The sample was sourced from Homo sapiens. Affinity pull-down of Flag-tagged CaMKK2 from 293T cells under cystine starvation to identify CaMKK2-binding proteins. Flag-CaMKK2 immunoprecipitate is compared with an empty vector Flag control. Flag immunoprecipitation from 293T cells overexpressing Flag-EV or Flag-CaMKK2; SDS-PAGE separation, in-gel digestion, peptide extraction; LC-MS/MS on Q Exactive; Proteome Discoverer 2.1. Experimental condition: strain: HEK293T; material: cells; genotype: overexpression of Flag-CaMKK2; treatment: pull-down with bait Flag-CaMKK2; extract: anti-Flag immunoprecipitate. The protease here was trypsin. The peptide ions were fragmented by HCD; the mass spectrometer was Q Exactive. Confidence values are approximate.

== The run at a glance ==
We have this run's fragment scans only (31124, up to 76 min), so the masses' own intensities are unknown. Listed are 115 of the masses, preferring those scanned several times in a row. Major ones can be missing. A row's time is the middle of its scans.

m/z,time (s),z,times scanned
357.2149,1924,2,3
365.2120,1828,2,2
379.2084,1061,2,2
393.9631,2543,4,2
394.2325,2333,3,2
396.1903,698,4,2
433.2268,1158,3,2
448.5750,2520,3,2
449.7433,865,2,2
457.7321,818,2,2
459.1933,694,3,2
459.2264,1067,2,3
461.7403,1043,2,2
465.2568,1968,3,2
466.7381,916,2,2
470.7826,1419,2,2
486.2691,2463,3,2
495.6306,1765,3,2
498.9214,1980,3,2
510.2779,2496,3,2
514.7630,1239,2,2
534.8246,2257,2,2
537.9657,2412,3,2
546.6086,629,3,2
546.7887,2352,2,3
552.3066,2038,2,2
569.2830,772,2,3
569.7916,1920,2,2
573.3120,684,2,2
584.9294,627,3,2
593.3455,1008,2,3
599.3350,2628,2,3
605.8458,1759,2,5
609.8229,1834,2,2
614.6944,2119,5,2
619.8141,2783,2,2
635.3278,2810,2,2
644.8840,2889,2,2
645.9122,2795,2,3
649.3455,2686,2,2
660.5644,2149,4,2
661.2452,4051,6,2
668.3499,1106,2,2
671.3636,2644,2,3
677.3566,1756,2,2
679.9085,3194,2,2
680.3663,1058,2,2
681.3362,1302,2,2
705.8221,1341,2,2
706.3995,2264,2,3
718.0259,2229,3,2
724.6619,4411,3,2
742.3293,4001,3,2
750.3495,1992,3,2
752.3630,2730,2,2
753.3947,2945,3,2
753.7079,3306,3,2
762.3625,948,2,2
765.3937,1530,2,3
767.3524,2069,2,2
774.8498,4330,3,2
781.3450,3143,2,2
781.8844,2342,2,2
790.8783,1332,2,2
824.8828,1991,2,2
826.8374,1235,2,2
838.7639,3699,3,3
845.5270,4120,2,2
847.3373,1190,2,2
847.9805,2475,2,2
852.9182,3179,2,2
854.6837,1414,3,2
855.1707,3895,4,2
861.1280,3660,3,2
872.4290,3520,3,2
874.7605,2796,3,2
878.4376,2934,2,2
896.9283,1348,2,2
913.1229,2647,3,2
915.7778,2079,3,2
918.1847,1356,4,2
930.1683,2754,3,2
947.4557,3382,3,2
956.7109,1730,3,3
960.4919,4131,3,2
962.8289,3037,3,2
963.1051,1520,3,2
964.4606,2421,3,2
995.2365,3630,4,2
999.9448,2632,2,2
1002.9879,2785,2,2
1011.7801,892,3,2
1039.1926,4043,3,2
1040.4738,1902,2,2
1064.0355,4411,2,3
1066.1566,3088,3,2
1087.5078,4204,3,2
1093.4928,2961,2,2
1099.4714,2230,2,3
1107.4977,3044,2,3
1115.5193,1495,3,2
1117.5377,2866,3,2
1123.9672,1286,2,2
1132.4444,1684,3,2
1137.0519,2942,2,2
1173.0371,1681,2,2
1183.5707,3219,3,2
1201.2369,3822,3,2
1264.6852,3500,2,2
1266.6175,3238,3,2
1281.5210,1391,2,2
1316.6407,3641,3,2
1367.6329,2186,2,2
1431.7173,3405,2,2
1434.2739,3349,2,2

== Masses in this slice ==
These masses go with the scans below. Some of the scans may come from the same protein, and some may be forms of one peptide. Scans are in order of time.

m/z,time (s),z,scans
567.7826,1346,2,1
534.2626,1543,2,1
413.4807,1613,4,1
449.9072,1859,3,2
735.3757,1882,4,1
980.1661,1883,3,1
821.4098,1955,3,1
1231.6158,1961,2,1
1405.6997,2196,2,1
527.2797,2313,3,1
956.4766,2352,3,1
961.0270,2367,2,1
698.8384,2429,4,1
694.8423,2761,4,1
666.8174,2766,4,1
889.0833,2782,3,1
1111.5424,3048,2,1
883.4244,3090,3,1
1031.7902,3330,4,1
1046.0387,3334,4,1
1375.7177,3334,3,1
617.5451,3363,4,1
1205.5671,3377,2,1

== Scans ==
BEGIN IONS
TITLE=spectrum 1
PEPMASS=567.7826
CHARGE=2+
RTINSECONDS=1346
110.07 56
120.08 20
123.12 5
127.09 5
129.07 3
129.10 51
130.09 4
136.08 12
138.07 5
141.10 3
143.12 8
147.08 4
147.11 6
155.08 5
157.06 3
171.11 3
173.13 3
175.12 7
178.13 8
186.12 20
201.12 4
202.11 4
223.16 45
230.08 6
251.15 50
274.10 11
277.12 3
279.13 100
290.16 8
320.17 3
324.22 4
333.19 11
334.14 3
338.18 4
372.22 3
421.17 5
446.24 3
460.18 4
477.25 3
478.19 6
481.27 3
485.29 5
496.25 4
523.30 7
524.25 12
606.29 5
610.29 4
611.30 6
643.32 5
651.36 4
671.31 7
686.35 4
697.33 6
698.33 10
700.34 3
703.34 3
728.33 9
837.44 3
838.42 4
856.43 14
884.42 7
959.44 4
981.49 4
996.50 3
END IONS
Peaks accounted for: 279.13 (y2); 884.42 (y8); 251.15 (b2); 338.18 (b3); 524.25 (b5); 671.31 (b6); 728.33 (b7); 856.43 (b8); 477.25 (b9^2); 446.24 (y4-H2O); 320.17 (b3-H2O); 838.42 (b8-H2O); 223.16 (a2); 496.25 (a5); 643.32 (a6); 173.13 (LS-CO internal); 186.12 (GK internal); 201.12 (LS internal); 274.10 (SGE internal); 277.12 (EF internal); 333.19 (FGK internal); 334.14 (GEF internal); 421.17 (SGEF internal); 110.07 (imm(H)); 120.08 (imm(F)); 136.08 (imm(Y))
Best candidate: HLSGEFGKPY
How sure: 99%

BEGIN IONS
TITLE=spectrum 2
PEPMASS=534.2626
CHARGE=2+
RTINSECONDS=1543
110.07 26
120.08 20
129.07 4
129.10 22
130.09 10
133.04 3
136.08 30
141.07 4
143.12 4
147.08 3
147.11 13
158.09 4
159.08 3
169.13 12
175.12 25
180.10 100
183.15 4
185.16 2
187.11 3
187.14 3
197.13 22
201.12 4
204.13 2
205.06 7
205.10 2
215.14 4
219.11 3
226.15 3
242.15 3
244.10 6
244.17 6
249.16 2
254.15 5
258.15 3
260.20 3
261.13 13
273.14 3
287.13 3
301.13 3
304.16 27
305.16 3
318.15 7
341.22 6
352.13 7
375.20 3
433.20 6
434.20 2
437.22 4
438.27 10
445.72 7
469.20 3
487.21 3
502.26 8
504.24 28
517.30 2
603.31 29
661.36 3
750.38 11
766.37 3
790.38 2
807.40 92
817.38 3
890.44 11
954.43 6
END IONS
Peaks accounted for: 175.12 (y1); 304.16 (y2); 433.20 (y3); 504.24 (y4); 603.31 (y5); 750.38 (y6); 807.40 (y7); 954.43 (y8); 261.13 (b2); 318.15 (b3); 158.09 (y1-NH3); 287.13 (y2-NH3); 487.21 (y4-NH3); 790.38 (y7-NH3); 890.44 (y8-CH4SO); 197.13 (b2-CH4SO); 254.15 (b3-CH4SO); 502.26 (parent-CH4SO^2); 205.06 (M(ox)G internal); 205.10 (GF internal); 352.13 (M(ox)GF internal); 375.20 (GFVA internal); 120.08 (imm(F))
Best candidate: LM(ox)GFVAEER
How sure: 99%

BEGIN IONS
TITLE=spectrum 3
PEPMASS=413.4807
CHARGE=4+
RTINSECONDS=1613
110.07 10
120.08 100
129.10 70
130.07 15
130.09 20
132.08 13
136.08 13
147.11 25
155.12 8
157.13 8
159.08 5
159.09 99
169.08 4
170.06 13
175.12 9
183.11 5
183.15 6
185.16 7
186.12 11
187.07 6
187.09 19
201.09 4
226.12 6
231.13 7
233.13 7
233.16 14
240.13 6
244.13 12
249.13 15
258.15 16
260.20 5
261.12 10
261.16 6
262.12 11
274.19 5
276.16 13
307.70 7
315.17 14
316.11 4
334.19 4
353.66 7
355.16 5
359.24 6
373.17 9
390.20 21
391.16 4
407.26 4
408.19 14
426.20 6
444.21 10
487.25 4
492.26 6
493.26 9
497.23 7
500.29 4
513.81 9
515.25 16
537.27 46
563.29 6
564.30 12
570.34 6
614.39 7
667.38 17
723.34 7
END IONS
Peaks accounted for: 147.11 (y1); 260.20 (y2); 407.26 (y3); 667.38 (y5); 334.19 (y5^2); 500.29 (y8^2); 129.10 (y1-H2O); 130.09 (y1-NH3); 249.13 (b2-NH3); 240.13 (LSG-H2O internal); 258.15 (LSG internal); 391.16 (GEFG internal); 408.19 (PYF internal); 110.07 (imm(H)); 120.08 (imm(F)); 136.08 (imm(Y))
Best candidate: KHLSGEFGKPYFIK
How sure: 90%
Apparently also in the isolation window: KDAEAWFNEK (3+, m/z 413.20): 244.13 (b2); 276.16 (y2); 315.17 (b3); 390.20 (y3); 444.21 (b4); 515.25 (b5); 537.27 (y4); 723.34 (y5)

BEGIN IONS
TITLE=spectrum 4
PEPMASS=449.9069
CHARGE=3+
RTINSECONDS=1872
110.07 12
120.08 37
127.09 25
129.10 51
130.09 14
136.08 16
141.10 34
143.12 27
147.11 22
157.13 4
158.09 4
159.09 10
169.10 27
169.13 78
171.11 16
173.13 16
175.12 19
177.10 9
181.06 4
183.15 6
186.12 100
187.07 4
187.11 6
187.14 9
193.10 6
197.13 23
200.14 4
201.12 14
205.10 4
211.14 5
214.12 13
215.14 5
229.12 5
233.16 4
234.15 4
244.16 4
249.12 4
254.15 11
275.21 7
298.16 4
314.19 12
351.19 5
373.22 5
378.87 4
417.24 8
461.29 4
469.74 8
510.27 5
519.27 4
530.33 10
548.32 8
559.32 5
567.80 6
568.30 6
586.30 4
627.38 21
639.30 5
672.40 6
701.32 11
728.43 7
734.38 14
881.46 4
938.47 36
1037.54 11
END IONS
Peaks accounted for: 147.11 (y1); 275.21 (y2); 461.29 (y3); 548.32 (y4); 734.38 (y6); 881.46 (y7); 938.47 (y8); 469.74 (y8^2); 1037.54 (y9); 519.27 (y9^2); 567.80 (y10^2); 378.87 (y10^3); 214.12 (b2); 129.10 (y1-H2O); 130.09 (y1-NH3); 510.27 (y9-H2O^2); 186.12 (a2); 254.15 (PVG internal); 120.08 (imm(F)); 159.09 (imm(W)); 568.30 (y10^2 isotope)
Best candidate: NVPVGFGESWKK
How sure: 99%

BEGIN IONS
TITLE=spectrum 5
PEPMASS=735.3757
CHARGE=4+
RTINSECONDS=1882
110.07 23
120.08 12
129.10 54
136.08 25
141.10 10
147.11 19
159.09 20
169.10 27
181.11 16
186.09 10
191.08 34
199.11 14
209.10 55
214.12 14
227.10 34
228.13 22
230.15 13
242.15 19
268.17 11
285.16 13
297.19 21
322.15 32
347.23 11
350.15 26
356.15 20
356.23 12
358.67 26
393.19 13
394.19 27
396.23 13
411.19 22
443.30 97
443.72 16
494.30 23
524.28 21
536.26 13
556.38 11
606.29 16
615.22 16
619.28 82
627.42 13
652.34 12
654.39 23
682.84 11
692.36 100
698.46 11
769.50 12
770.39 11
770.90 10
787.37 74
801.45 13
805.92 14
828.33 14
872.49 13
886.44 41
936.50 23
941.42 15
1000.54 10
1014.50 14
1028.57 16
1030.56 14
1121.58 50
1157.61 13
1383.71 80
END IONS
Peaks accounted for: 147.11 (y1); 443.30 (y4); 556.38 (y5); 627.42 (y6); 698.46 (y7); 769.50 (y8); 1028.57 (y11); 1157.61 (y12); 1383.71 (y14); 692.36 (y14^2); 805.92 (y17^2); 209.10 (b2); 393.19 (b4); 619.28 (b6); 358.67 (b7^2); 787.37 (b8); 394.19 (b8^2); 886.44 (b9); 443.72 (b9^2); 1014.50 (b10); 536.26 (b11^2); 129.10 (y1-H2O); 606.29 (b13-H2O^2); 181.11 (a2); 141.10 (AP-CO internal); 169.10 (AP internal); 186.09 (QG internal); 199.11 (PE-CO internal); 214.12 (AAA internal); 227.10 (PE internal); 228.13 (VQ internal); 268.17 (PAV internal); 285.16 (VQG internal); 297.19 (PAK internal); 356.15 (PEE internal); 396.23 (PAVQ internal); 411.19 (PSPE internal); 110.07 (imm(H))
Best candidate: HAPSPEPAVQGTGVAGVPEESGDAAAIPAKK
How sure: 99%

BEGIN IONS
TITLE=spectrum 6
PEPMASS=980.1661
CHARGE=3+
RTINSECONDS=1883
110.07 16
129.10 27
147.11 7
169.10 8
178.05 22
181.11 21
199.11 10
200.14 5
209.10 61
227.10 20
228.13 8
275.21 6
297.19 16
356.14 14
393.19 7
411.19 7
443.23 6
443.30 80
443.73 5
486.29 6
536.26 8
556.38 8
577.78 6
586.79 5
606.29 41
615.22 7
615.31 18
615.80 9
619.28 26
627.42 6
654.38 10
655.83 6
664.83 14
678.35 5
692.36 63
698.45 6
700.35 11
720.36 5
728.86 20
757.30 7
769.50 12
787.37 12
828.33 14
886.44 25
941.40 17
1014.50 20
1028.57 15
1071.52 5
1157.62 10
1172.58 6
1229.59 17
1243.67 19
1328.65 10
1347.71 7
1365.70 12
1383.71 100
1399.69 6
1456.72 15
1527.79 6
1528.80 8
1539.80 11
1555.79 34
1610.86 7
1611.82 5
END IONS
The same neutral mass as scan 5, in a different charge state and at about the same time. The peaks in common include scan 5's y5, y6, y7, y8, y11, y12, y14 and y14^2.
Peaks accounted for: 147.11 (y1); 275.21 (y2); 443.30 (y4); 556.38 (y5); 627.42 (y6); 698.45 (y7); 769.50 (y8); 1028.57 (y11); 1157.62 (y12); 1383.71 (y14); 692.36 (y14^2); 1539.80 (y16); 1365.70 (y29^2); 209.10 (b2); 393.19 (b4); 619.28 (b6); 787.37 (b8); 886.44 (b9); 443.73 (b9^2); 1014.50 (b10); 1071.52 (b11); 536.26 (b11^2); 1172.58 (b12); 586.79 (b12^2); 1229.59 (b13); 615.31 (b13^2); 1328.65 (b14); 664.83 (b14^2); 1399.69 (b15); 700.35 (b15^2); 1456.72 (b16); 728.86 (b16^2); 1555.79 (b17); 129.10 (y1-H2O); 577.78 (b12-H2O^2); 606.29 (b13-H2O^2); 655.83 (b14-H2O^2); 720.36 (b16-NH3^2); 181.11 (a2); 1527.79 (a17); 169.10 (AP internal); 199.11 (PE-CO internal); 200.14 (AK internal); 227.10 (PE internal); 228.13 (VQ internal); 297.19 (PAK internal); 356.14 (PEE internal); 411.19 (PSPE internal); 615.22 (PEESGD internal); 110.07 (imm(H))
Best candidate: HAPSPEPAVQGTGVAGVPEESGDAAAIPAKK
How sure: 99%

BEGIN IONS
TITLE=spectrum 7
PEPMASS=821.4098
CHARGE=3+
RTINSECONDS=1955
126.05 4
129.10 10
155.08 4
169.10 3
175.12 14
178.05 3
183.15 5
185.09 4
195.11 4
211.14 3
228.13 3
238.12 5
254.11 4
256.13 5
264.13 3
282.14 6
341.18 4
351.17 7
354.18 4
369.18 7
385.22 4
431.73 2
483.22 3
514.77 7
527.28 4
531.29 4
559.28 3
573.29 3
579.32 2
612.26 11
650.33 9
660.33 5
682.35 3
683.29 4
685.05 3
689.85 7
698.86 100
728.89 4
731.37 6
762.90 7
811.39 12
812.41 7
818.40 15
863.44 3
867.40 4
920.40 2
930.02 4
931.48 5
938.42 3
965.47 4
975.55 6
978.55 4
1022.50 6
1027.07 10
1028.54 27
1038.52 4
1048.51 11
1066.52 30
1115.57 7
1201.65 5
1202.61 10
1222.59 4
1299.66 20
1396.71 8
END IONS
Peaks accounted for: 175.12 (y1); 531.29 (y4); 660.33 (y5); 731.37 (y6); 818.40 (y7); 931.48 (y8); 1028.54 (y9); 514.77 (y9^2); 1115.57 (y10); 1299.66 (y12); 650.33 (y12^2); 1396.71 (y13); 698.86 (y13^2); 682.35 (b7); 811.39 (b8); 965.47 (b10); 1066.52 (b11); 385.22 (y3-H2O); 689.85 (y13-H2O^2); 1048.51 (b11-H2O); 573.29 (b12-H2O^2); 1038.52 (a11); 155.08 (PG internal); 169.10 (AP internal); 183.15 (PL-CO internal); 185.09 (PS internal); 195.11 (PP internal); 211.14 (PL internal); 238.12 (PGT-H2O internal); 256.13 (PGT internal); 264.13 (PPS-H2O internal); 282.14 (PPS internal); 354.18 (PAGQ internal); 369.18 (PPSS internal); 483.22 (PAGQE internal); 612.26 (PAGQEE internal)
Best candidate: KAPAGQEEPGTPPSSPLSAEQLDR
How sure: 99%

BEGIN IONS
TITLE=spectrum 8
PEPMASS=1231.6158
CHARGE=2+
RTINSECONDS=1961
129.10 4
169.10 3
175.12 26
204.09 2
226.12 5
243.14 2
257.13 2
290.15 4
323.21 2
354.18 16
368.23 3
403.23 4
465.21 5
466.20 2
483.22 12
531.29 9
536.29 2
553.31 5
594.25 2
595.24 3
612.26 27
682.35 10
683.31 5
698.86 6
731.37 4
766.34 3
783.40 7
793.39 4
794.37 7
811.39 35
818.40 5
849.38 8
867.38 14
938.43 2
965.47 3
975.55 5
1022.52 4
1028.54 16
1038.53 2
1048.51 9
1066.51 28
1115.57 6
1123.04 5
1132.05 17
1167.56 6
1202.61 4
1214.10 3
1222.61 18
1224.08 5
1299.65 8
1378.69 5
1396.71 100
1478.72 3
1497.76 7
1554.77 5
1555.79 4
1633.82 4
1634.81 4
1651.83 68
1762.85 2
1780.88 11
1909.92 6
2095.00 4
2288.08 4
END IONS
The same neutral mass as scan 7, at another charge and at about the same time. Recurring here: scan 7's y4, y6, y7, y9, y10, y12, y13 and y13^2.
Peaks accounted for: 175.12 (y1); 290.15 (y2); 403.23 (y3); 531.29 (y4); 731.37 (y6); 818.40 (y7); 1028.54 (y9); 1115.57 (y10); 1202.61 (y11); 1299.65 (y12); 1396.71 (y13); 698.86 (y13^2); 1497.76 (y14); 1554.77 (y15); 1651.83 (y16); 1780.88 (y17); 1909.92 (y18); 2095.00 (y20); 1132.05 (y22^2); 1167.56 (y23^2); 368.23 (b4); 553.31 (b6); 682.35 (b7); 811.39 (b8); 965.47 (b10); 1066.51 (b11); 1378.69 (y13-H2O); 1633.82 (y16-H2O); 1634.81 (y16-NH3); 1762.85 (y17-H2O); 1123.04 (y22-H2O^2); 536.29 (b6-NH3); 793.39 (b8-H2O); 794.37 (b8-NH3); 1048.51 (b11-H2O); 783.40 (a8); 1038.53 (a11); 1222.61 (parent-H2O^2); 169.10 (AP internal); 226.12 (PAG internal); 257.13 (AGQ internal); 354.18 (PAGQ internal); 483.22 (PAGQE internal); 612.26 (PAGQEE internal)
Best candidate: KAPAGQEEPGTPPSSPLSAEQLDR
How sure: 99%

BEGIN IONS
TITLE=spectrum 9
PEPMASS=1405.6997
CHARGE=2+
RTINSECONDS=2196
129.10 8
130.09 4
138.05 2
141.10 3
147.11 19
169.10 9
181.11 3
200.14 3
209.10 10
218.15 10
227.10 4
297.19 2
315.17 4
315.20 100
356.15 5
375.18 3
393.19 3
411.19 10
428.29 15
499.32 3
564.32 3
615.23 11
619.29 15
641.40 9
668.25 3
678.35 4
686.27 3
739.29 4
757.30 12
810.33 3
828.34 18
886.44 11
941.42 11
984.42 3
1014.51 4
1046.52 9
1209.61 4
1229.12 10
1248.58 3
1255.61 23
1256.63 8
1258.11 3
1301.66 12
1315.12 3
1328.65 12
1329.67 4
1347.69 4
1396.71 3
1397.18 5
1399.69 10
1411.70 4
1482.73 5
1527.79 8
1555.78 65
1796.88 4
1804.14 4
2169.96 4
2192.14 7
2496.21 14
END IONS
Relative to scan 5, this peptide measures about 128.09 Da lighter. Shared peaks include scan 5's b2, b4, b6, b9, b10 and y1. Moved by the same mass: that scan's y4 to 315.20 (y3 here), y5 to 428.29 (y4 here), y6 to 499.32 (y5 here), y8 to 641.40 (y7 here), y14 to 1255.61 (y13 here).
Peaks accounted for: 147.11 (y1); 218.15 (y2); 315.20 (y3); 428.29 (y4); 499.32 (y5); 641.40 (y7); 1255.61 (y13); 1411.70 (y15); 1482.73 (y16); 1796.88 (y20); 2192.14 (y24); 1209.61 (y26^2); 1301.66 (y28^2); 209.10 (b2); 393.19 (b4); 619.29 (b6); 886.44 (b9); 1014.51 (b10); 1328.65 (b14); 1399.69 (b15); 1555.78 (b17); 2496.21 (b27); 1248.58 (b27^2); 129.10 (y1-H2O); 130.09 (y1-NH3); 200.14 (y2-H2O); 297.19 (y3-H2O); 375.18 (b4-H2O); 181.11 (a2); 1527.79 (a17); 1396.71 (parent-H2O^2); 1397.18 (parent-NH3^2); 141.10 (AP-CO internal); 169.10 (AP internal); 227.10 (PE internal); 315.17 (GTGV internal); 356.15 (PEE internal); 411.19 (PSPE internal); 615.23 (PEESGD internal)
Best candidate: HAPSPEPAVQGTGVAGVPEESGDAAAIPAK
How sure: 90%

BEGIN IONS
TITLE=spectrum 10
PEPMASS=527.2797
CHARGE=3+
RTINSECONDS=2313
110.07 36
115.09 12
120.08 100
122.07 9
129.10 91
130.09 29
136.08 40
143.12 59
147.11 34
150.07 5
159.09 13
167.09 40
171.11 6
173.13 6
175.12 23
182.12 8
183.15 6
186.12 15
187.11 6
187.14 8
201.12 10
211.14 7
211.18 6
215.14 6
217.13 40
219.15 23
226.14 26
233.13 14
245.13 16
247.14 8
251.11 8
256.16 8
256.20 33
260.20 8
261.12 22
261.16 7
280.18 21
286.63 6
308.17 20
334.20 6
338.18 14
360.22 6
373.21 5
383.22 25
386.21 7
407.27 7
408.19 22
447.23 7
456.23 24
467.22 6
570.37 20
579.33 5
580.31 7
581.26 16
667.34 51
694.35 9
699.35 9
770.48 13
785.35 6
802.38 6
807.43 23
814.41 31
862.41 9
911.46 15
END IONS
Peaks accounted for: 147.11 (y1); 260.20 (y2); 407.27 (y3); 334.20 (y5^2); 308.17 (b2); 581.26 (b5); 785.35 (b7); 129.10 (y1-H2O); 130.09 (y1-NH3); 167.09 (a1); 280.18 (a2); 408.19 (PYF internal); 110.07 (imm(H)); 120.08 (imm(F)); 136.08 (imm(Y))
Best candidate: H(cam)LSGEFGKPYFIK
How sure: 45%
Alternative assignments: (cam)-HLSGEFGKPYFIK (25%)

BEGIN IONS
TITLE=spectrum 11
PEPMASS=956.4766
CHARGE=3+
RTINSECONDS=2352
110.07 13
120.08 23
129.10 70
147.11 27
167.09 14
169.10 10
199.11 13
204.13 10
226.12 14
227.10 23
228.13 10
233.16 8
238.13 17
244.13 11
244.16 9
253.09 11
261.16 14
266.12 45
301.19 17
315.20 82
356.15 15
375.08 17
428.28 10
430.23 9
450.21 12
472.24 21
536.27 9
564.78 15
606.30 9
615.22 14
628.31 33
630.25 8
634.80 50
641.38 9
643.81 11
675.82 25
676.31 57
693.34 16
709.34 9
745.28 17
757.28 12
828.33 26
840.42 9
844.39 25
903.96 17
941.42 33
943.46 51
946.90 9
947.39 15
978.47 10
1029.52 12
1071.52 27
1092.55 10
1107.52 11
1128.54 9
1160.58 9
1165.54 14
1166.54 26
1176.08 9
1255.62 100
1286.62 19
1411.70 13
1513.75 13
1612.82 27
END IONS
Peaks accounted for: 147.11 (y1); 315.20 (y3); 428.28 (y4); 1029.52 (y11); 1255.62 (y13); 628.31 (y13^2); 1411.70 (y15); 266.12 (b2); 450.21 (b4); 676.31 (b6); 844.39 (b8); 943.46 (b9); 472.24 (b9^2); 1071.52 (b10); 536.27 (b10^2); 1128.54 (b11); 564.78 (b11^2); 1286.62 (b13); 643.81 (b13^2); 693.34 (b14^2); 1513.75 (b16); 1612.82 (b17); 129.10 (y1-H2O); 606.30 (b12-H2O^2); 634.80 (b13-H2O^2); 167.09 (a1); 238.13 (a2); 169.10 (AP internal); 199.11 (PE-CO internal); 227.10 (PE internal); 228.13 (VQ internal); 356.15 (PEE internal); 615.22 (PEESGD internal); 110.07 (imm(H))
Best candidate: H(cam)APSPEPAVQGTGVAGVPEESGDAAAIPAK
How sure: 50%
Alternative assignments: (cam)-HAPSPEPAVQGTGVAGVPEESGDAAAIPAK (20%)

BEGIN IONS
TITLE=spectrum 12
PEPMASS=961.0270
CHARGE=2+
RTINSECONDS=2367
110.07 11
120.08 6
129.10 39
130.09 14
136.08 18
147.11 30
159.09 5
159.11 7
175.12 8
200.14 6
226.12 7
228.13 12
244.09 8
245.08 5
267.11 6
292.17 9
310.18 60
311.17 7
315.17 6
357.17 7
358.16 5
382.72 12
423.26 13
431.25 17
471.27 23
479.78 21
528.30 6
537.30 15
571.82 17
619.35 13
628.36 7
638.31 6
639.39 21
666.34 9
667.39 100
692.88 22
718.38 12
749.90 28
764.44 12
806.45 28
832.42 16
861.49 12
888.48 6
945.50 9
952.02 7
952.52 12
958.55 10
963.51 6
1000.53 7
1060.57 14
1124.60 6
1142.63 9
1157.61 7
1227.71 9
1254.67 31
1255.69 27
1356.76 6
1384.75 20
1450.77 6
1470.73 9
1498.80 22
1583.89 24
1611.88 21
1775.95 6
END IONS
Peaks accounted for: 147.11 (y1); 310.18 (y2); 423.26 (y3); 537.30 (y4); 666.34 (y5); 963.51 (y8); 1060.57 (y9); 1157.61 (y10); 1254.67 (y11); 315.17 (b3); 471.27 (b4); 667.39 (b6); 764.44 (b7); 861.49 (b8); 431.25 (b8^2); 958.55 (b9); 479.78 (b9^2); 528.30 (b10^2); 1142.63 (b11); 571.82 (b11^2); 628.36 (b12^2); 1384.75 (b13); 692.88 (b13^2); 1498.80 (b14); 749.90 (b14^2); 1611.88 (b15); 806.45 (b15^2); 129.10 (y1-H2O); 130.09 (y1-NH3); 292.17 (y2-H2O); 945.50 (y8-H2O); 619.35 (b12-H2O^2); 159.11 (a2); 639.39 (a6); 1356.76 (a13); 1583.89 (a15); 952.02 (parent-H2O^2); 952.52 (parent-NH3^2); 200.14 (VQ-CO internal); 228.13 (VQ internal); 244.09 (EN internal); 357.17 (LEN internal); 638.31 (PPSLEN internal); 136.08 (imm(Y))
Best candidate: SVQRPVPPPPSLENIYK
How sure: 99%

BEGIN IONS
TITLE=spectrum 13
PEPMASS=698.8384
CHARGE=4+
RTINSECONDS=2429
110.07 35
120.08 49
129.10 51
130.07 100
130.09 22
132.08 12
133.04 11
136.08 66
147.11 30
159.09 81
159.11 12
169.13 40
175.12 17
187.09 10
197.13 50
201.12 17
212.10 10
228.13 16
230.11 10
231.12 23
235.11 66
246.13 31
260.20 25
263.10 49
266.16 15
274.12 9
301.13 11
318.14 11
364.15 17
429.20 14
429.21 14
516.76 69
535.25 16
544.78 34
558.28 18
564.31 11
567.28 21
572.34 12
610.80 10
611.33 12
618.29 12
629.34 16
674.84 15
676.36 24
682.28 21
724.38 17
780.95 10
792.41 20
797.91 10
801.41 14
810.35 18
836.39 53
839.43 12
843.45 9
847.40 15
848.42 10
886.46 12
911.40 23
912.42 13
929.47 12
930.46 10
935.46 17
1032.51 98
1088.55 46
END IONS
Peaks accounted for: 147.11 (y1); 260.20 (y2); 535.25 (y4); 682.28 (y5); 810.35 (y6); 911.40 (y7); 266.16 (b2); 629.34 (b5); 792.41 (b6); 610.80 (b10^2); 674.84 (b11^2); 724.38 (b12^2); 797.91 (b13^2); 848.42 (b14^2); 129.10 (y1-H2O); 130.09 (y1-NH3); 618.29 (y5-CH4SO); 847.40 (y7-CH4SO); 611.33 (b5-H2O); 839.43 (b14-H2O^2); 110.07 (imm(H)); 120.08 (imm(F)); 133.04 (imm(C(cam))); 136.08 (imm(Y)); 159.09 (imm(W))
Best candidate: KHYTVYPPPHQVFTWTQM(ox)C(cam)DIK
How sure: 99%

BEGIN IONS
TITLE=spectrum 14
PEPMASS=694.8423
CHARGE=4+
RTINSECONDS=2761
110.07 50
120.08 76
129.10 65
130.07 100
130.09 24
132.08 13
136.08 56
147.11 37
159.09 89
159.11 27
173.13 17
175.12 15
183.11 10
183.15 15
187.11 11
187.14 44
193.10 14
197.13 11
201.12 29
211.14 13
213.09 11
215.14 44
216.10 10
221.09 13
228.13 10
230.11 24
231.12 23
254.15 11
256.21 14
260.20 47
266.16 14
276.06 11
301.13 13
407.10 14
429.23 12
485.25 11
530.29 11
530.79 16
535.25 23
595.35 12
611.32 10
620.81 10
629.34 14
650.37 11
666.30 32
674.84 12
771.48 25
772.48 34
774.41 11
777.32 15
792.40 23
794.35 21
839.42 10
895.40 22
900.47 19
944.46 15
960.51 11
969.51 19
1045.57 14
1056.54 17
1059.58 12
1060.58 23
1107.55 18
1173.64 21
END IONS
Against scan 13, this peptide measures about 15.98 Da lighter. Shared peaks include that scan's b2, b5, b6, b11^2, y1, y2 and y4. Moved by the same mass: that scan's y5 to 666.30, y6 to 794.35, y7 to 895.40.
Peaks accounted for: 147.11 (y1); 260.20 (y2); 535.25 (y4); 666.30 (y5); 794.35 (y6); 895.40 (y7); 944.46 (y15^2); 266.16 (b2); 429.23 (b3); 629.34 (b5); 792.40 (b6); 674.84 (b11^2); 129.10 (y1-H2O); 130.09 (y1-NH3); 777.32 (y6-NH3); 611.32 (b5-H2O); 774.41 (b6-H2O); 485.25 (b8-NH3^2); 839.42 (b14-H2O^2); 173.13 (TV-CO internal); 183.11 (TV-H2O internal); 201.12 (TV internal); 228.13 (QV internal); 230.11 (TQ internal); 276.06 (C(cam)D internal); 301.13 (HY internal); 407.10 (MC(cam)D internal); 110.07 (imm(H)); 120.08 (imm(F)); 136.08 (imm(Y)); 159.09 (imm(W))
Best candidate: KHYTVYPPPHQVFTWTQMC(cam)DIK
How sure: 99%

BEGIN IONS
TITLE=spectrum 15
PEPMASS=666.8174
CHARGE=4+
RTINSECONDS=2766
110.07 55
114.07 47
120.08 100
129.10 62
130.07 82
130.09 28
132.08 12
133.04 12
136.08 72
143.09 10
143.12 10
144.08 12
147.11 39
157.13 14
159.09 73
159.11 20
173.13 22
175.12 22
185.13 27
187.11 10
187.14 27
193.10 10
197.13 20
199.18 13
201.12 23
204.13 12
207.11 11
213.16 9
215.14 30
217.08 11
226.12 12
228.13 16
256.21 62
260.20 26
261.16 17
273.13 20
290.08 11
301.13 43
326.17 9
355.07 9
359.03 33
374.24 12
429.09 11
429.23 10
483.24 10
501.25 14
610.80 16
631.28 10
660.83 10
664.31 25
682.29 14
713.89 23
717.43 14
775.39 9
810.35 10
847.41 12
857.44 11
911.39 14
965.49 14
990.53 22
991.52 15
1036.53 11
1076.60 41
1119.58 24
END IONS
Relative to scan 13, the neutral mass is about 128.08 Da lighter. Shared peaks include that scan's y1, y2, y5, y6 and y7. Moved by the same mass, divided by the ion's charge: that scan's b5 to 501.25 (b4 here), b11^2 to 610.80 (b10^2 here).
Peaks accounted for: 147.11 (y1); 260.20 (y2); 682.29 (y5); 810.35 (y6); 911.39 (y7); 301.13 (b2); 501.25 (b4); 664.31 (b5); 610.80 (b10^2); 129.10 (y1-H2O); 130.09 (y1-NH3); 483.24 (b4-H2O); 775.39 (b13-H2O^2); 273.13 (a2); 429.23 (PPPH internal); 110.07 (imm(H)); 120.08 (imm(F)); 133.04 (imm(C(cam))); 136.08 (imm(Y)); 159.09 (imm(W))
Best candidate: HYTVYPPPHQVFTWTQM(ox)C(cam)DIK
How sure: 90%

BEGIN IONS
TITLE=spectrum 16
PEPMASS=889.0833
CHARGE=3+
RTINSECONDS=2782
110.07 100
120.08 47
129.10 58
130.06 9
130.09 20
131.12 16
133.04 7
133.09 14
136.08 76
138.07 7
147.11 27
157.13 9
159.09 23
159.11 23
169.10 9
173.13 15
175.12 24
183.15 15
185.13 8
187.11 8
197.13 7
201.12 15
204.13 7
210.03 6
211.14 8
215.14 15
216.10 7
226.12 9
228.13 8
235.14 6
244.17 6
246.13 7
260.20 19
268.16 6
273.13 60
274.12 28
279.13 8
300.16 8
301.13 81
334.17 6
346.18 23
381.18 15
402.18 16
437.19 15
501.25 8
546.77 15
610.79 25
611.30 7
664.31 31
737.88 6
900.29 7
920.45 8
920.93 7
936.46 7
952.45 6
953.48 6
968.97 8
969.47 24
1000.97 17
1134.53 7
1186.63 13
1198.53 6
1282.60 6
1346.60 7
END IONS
Peaks accounted for: 147.11 (y1); 260.20 (y2); 1198.53 (y9); 952.45 (y15^2); 1000.97 (y16^2); 301.13 (b2); 402.18 (b3); 501.25 (b4); 664.31 (b5); 381.18 (b6^2); 546.77 (b9^2); 610.79 (b10^2); 129.10 (y1-H2O); 130.09 (y1-NH3); 920.45 (y15-CH4SO^2); 968.97 (y16-CH4SO^2); 273.13 (a2); 173.13 (TV-CO internal); 201.12 (TV internal); 228.13 (QV internal); 110.07 (imm(H)); 120.08 (imm(F)); 133.04 (imm(C(cam))); 136.08 (imm(Y)); 159.09 (imm(W)); 969.47 (y16-CH4SO^2 isotope)
Best candidate: HYTVYPPPHQVFTWTQM(ox)C(cam)DIK at M+1
How sure: 98%

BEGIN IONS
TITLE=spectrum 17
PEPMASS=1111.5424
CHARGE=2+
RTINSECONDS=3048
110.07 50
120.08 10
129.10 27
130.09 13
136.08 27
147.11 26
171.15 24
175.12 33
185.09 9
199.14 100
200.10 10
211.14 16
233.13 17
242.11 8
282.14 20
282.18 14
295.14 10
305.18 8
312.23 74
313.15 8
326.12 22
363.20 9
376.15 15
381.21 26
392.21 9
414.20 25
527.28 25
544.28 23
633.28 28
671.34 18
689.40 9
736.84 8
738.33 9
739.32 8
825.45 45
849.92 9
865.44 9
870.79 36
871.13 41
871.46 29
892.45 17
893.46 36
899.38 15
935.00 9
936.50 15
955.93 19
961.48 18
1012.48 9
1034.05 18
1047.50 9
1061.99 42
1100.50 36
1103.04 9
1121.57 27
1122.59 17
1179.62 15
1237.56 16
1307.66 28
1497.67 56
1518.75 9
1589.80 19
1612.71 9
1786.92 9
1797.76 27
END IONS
Peaks accounted for: 326.12 (y2); 633.28 (y5); 1100.50 (y10); 1237.56 (y11); 1497.67 (y13); 1612.71 (y14); 1797.76 (y16); 899.38 (y16^2); 955.93 (y17^2); 1012.48 (y18^2); 199.14 (b2); 312.23 (b3); 1122.59 (b10); 1179.62 (b11); 1518.75 (b14); 1589.80 (b15); 892.45 (b17^2); 171.15 (a2); 1103.04 (parent-NH3^2); 200.10 (QA internal); 376.15 (DPY internal); 414.20 (LGQD internal); 110.07 (imm(H)); 120.08 (imm(F)); 136.08 (imm(Y))
Best candidate: VVILGQDPYHGPNQAHGLC(cam)F
How sure: 99%

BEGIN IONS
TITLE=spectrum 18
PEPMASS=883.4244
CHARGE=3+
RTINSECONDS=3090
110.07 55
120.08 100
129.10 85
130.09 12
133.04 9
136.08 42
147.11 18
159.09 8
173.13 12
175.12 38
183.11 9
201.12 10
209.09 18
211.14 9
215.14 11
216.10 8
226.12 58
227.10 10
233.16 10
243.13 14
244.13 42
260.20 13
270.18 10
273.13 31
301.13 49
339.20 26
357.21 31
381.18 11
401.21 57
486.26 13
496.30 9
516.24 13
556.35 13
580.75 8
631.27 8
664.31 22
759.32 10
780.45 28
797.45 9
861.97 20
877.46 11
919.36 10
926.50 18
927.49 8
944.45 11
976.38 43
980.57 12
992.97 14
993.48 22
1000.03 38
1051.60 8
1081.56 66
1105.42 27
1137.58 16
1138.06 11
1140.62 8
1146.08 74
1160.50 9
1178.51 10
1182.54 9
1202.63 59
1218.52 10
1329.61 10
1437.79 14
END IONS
Relative to scan 15, this peptide measures about 15.99 Da lighter. The peaks in common include scan 15's b2, b5, y1 and y2.
Peaks accounted for: 147.11 (y1); 260.20 (y2); 1182.54 (y9); 944.45 (y15^2); 992.97 (y16^2); 301.13 (b2); 664.31 (b5); 381.18 (b6^2); 129.10 (y1-H2O); 130.09 (y1-NH3); 357.21 (y3-H2O); 273.13 (a2); 110.07 (imm(H)); 120.08 (imm(F)); 133.04 (imm(C(cam))); 136.08 (imm(Y)); 159.09 (imm(W)); 993.48 (y16^2 isotope)
Best candidate: HYTVYPPPHQVFTWTQMC(cam)DIK
How sure: 90%
Apparently also in the isolation window: DKLEYFEERPFAAASIGQVHLAR (3+, m/z 883.13): 175.12 (y1); 244.13 (b2); 486.26 (b4); 496.30 (y4); 780.45 (y7); 980.57 (y9); 1051.60 (y10); 1437.79 (y14)

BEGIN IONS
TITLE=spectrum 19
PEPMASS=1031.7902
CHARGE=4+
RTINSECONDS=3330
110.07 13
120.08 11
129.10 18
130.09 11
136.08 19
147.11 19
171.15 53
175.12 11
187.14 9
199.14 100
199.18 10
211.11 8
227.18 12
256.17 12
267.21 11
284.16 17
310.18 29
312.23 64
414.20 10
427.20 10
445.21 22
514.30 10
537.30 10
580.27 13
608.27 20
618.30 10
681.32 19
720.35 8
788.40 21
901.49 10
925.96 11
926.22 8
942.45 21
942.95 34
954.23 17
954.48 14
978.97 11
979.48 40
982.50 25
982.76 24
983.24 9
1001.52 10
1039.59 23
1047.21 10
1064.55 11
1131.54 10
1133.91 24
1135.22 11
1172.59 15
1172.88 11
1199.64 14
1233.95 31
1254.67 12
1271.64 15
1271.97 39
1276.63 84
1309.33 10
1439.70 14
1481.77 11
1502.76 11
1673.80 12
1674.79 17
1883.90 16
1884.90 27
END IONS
Against scan 12, this peptide measures about 2203.09 Da heavier. The peaks in common include that scan's y1, y2, y4 and y11.
Peaks accounted for: 147.11 (y1); 310.18 (y2); 537.30 (y4); 1254.67 (y11); 1199.64 (y21^2); 982.50 (y26^3); 1001.52 (y27^3); 1047.21 (y28^3); 1133.91 (y30^3); 1233.95 (y33^3); 1271.64 (y34^3); 1309.33 (y35^3); 199.14 (b2); 312.23 (b3); 129.10 (y1-H2O); 130.09 (y1-NH3); 171.15 (a2); 414.20 (LGQD internal); 110.07 (imm(H)); 120.08 (imm(F)); 136.08 (imm(Y)); 1271.97 (y34^3 isotope)
Best candidate: VVILGQDPYHGPNQAHGLC(cam)FSVQRPVPPPPSLENIYK
How sure: 90%

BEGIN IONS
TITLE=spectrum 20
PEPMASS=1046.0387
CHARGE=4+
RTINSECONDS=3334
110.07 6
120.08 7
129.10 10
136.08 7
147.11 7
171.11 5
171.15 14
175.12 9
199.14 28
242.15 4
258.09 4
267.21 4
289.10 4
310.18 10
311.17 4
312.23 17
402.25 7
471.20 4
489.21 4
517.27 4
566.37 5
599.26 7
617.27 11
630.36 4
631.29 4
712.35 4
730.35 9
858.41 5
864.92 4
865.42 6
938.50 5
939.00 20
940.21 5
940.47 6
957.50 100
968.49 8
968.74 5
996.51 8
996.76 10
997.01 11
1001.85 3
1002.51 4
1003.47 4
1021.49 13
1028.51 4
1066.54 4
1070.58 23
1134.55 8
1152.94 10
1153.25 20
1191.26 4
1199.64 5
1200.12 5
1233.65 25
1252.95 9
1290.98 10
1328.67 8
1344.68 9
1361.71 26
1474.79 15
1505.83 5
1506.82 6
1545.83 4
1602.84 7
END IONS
Peaks accounted for: 147.11 (y1); 310.18 (y2); 1199.64 (y21^2); 1191.26 (y31^3); 1252.95 (y33^3); 996.51 (y35^4); 199.14 (b2); 312.23 (b3); 129.10 (y1-H2O); 968.49 (b18-H2O^2); 171.15 (a2); 110.07 (imm(H)); 120.08 (imm(F)); 136.08 (imm(Y)); 996.76 (y35^4 isotope); 997.01 (y35^4 2nd isotope)
Best candidate: VVILGQDPYH(cam)GPNQAHGLC(cam)FSVQRPVPPPPSLENIYK
How sure: 10%
Alternative assignments: VVILGQDPYHGPNQAH(cam)GLC(cam)FSVQRPVPPPPSLENIYK (10%); VVILGQD(cam)PYHGPNQAHGLC(cam)FSVQRPVPPPPSLENIYK (5%)

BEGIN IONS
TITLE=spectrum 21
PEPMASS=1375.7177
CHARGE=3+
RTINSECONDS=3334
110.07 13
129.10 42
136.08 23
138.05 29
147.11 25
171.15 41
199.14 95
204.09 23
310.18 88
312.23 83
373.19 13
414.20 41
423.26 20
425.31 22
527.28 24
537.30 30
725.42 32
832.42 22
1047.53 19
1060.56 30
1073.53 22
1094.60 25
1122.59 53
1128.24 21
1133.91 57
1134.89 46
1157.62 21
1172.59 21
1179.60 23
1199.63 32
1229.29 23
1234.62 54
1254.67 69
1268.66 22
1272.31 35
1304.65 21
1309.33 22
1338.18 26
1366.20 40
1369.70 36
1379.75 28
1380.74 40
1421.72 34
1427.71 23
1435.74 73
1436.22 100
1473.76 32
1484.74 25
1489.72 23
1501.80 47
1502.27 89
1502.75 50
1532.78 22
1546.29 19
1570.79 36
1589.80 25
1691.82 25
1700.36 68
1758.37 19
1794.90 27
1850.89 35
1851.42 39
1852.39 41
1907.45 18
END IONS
Peaks accounted for: 147.11 (y1); 310.18 (y2); 423.26 (y3); 537.30 (y4); 1060.56 (y9); 1157.62 (y10); 1254.67 (y11); 1268.66 (y22^2); 1473.76 (y26^2); 1502.27 (y27^2); 1570.79 (y28^2); 1758.37 (y31^2); 1850.89 (y33^2); 1907.45 (y34^2); 199.14 (b2); 312.23 (b3); 425.31 (b4); 725.42 (b7); 1122.59 (b10); 1179.60 (b11); 1589.80 (b15); 1338.18 (b24^2); 1436.22 (b26^2); 1484.74 (b27^2); 1794.90 (b33^2); 129.10 (y1-H2O); 1691.82 (y30-H2O^2); 1427.71 (b26-NH3^2); 171.15 (a2); 1094.60 (a10); 1369.70 (parent-H2O^3); 414.20 (LGQD internal); 110.07 (imm(H)); 136.08 (imm(Y))
Best candidate: VVILGQDPYHGPNQAHGLC(cam)FSVQ(deam)RPVPPPPSLENIYK
How sure: 20%
Alternative assignments: VVILGQDPYHGPN(deam)QAHGLC(cam)FSVQRPVPPPPSLENIYK (20%); VVILGQDPYHGPNQ(deam)AHGLC(cam)FSVQRPVPPPPSLENIYK (5%)

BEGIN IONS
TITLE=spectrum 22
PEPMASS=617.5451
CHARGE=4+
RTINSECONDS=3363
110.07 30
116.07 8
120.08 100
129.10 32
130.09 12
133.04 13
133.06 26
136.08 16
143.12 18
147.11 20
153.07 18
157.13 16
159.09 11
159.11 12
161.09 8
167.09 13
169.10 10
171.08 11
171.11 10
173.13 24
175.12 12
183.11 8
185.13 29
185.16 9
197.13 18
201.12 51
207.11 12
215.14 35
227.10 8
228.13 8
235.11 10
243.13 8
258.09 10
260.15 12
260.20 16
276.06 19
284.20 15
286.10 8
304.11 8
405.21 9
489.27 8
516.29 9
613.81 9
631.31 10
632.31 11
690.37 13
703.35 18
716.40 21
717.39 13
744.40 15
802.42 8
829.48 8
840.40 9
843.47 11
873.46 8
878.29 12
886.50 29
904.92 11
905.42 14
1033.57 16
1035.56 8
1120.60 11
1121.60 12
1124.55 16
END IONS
Peaks accounted for: 147.11 (y1); 1124.55 (y11); 631.31 (y12^2); 840.40 (y15^2); 904.92 (y16^2); 243.13 (b2); 129.10 (y1-H2O); 130.09 (y1-NH3); 201.12 (y2-NH3); 215.14 (a2); 286.10 (STD-H2O internal); 304.11 (STD internal); 110.07 (imm(H)); 120.08 (imm(F)); 159.09 (imm(W)); 905.42 (y16^2 isotope)
Best candidate: ELSTDIED(cam)FVHPGHGDLSGWAK
How sure: 25%
Alternative assignments: ELSTDIEDFVH(cam)PGHGDLSGWAK (10%)

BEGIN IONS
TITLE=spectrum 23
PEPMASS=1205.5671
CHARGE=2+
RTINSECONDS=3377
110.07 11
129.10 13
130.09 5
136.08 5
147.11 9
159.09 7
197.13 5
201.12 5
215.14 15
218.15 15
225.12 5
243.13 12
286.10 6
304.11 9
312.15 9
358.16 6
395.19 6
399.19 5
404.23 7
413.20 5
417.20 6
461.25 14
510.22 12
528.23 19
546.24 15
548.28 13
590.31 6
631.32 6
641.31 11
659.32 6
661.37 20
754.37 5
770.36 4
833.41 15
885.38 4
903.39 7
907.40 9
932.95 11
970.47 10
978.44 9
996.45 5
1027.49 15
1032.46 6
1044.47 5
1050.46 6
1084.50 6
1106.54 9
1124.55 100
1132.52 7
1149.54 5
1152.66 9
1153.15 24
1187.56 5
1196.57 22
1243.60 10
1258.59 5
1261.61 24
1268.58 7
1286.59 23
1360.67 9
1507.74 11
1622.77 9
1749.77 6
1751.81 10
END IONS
Peaks accounted for: 147.11 (y1); 218.15 (y2); 404.23 (y3); 461.25 (y4); 548.28 (y5); 661.37 (y6); 833.41 (y8); 970.47 (y9); 1027.49 (y10); 1124.55 (y11); 1261.61 (y12); 1360.67 (y13); 1507.74 (y14); 754.37 (y14^2); 1622.77 (y15); 1751.81 (y16); 932.95 (y17^2); 1084.50 (y20^2); 243.13 (b2); 546.24 (b5); 659.32 (b6); 903.39 (b8); 1050.46 (b9); 1149.54 (b10); 1286.59 (b11); 1749.77 (b16); 1132.52 (b21^2); 129.10 (y1-H2O); 130.09 (y1-NH3); 201.12 (y2-NH3); 1106.54 (y11-H2O); 1243.60 (y12-H2O); 225.12 (b2-H2O); 312.15 (b3-H2O); 413.20 (b4-H2O); 528.23 (b5-H2O); 641.31 (b6-H2O); 770.36 (b7-H2O); 885.38 (b8-H2O); 1032.46 (b9-H2O); 1268.58 (b11-H2O); 215.14 (a2); 1258.59 (a11); 1196.57 (parent-H2O^2); 286.10 (STD-H2O internal); 304.11 (STD internal); 358.16 (DIE internal); 417.20 (LSTD internal); 110.07 (imm(H)); 159.09 (imm(W))
Best candidate: ELSTDIEDFVHPGHGDLSGWAK
How sure: 99%

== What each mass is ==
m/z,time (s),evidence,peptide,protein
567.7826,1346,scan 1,HLSGEFGKPY,UNG
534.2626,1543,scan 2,LM(ox)GFVAEER,UNG
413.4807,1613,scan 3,KHLSGEFGKPYFIK,UNG
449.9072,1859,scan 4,NVPVGFGESWKK,UNG
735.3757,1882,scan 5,HAPSPEPAVQGTGVAGVPEESGDAAAIPAKK,UNG
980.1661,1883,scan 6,HAPSPEPAVQGTGVAGVPEESGDAAAIPAKK,UNG
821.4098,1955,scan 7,KAPAGQEEPGTPPSSPLSAEQLDR,UNG
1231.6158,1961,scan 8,KAPAGQEEPGTPPSSPLSAEQLDR,UNG
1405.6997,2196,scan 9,HAPSPEPAVQGTGVAGVPEESGDAAAIPAK,UNG
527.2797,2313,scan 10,H(cam)LSGEFGKPYFIK (only a guess),"UNG, if the peptide is right"
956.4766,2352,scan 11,H(cam)APSPEPAVQGTGVAGVPEESGDAAAIPAK (only a guess),"UNG, if the peptide is right"
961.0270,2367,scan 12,SVQRPVPPPPSLENIYK,UNG
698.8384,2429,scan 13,KHYTVYPPPHQVFTWTQM(ox)C(cam)DIK,UNG
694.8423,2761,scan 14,KHYTVYPPPHQVFTWTQMC(cam)DIK,UNG
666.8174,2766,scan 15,HYTVYPPPHQVFTWTQM(ox)C(cam)DIK,UNG
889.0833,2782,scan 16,HYTVYPPPHQVFTWTQM(ox)C(cam)DIK at M+1,UNG
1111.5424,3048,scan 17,VVILGQDPYHGPNQAHGLC(cam)F,UNG
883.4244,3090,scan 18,HYTVYPPPHQVFTWTQMC(cam)DIK,UNG
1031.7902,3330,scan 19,VVILGQDPYHGPNQAHGLC(cam)FSVQRPVPPPPSLENIYK,UNG
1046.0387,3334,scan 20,VVILGQDPYH(cam)GPNQAHGLC(cam)FSVQRPVPPPPSLENIYK (only a guess),"UNG, if the peptide is right"
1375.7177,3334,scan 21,VVILGQDPYHGPNQAHGLC(cam)FSVQ(deam)RPVPPPPSLENIYK (only a guess),"UNG, if the peptide is right"
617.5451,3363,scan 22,ELSTDIED(cam)FVHPGHGDLSGWAK (only a guess),"UNG, if the peptide is right"
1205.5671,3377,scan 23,ELSTDIEDFVHPGHGDLSGWAK,UNG

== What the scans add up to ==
- Scans 1, 2, 3, 4, 5, 6, 7, 8, 9, 12, 13, 14, 15, 16, 17, 18, 19 and 23: 13 peptides of Uracil-DNA glycosylase (UNG, P13051). These scans cover residues 20-73, 89-144 and 148-206 of its 313 residues. Scans 10, 11, 20, 21 and 22 may belong here too.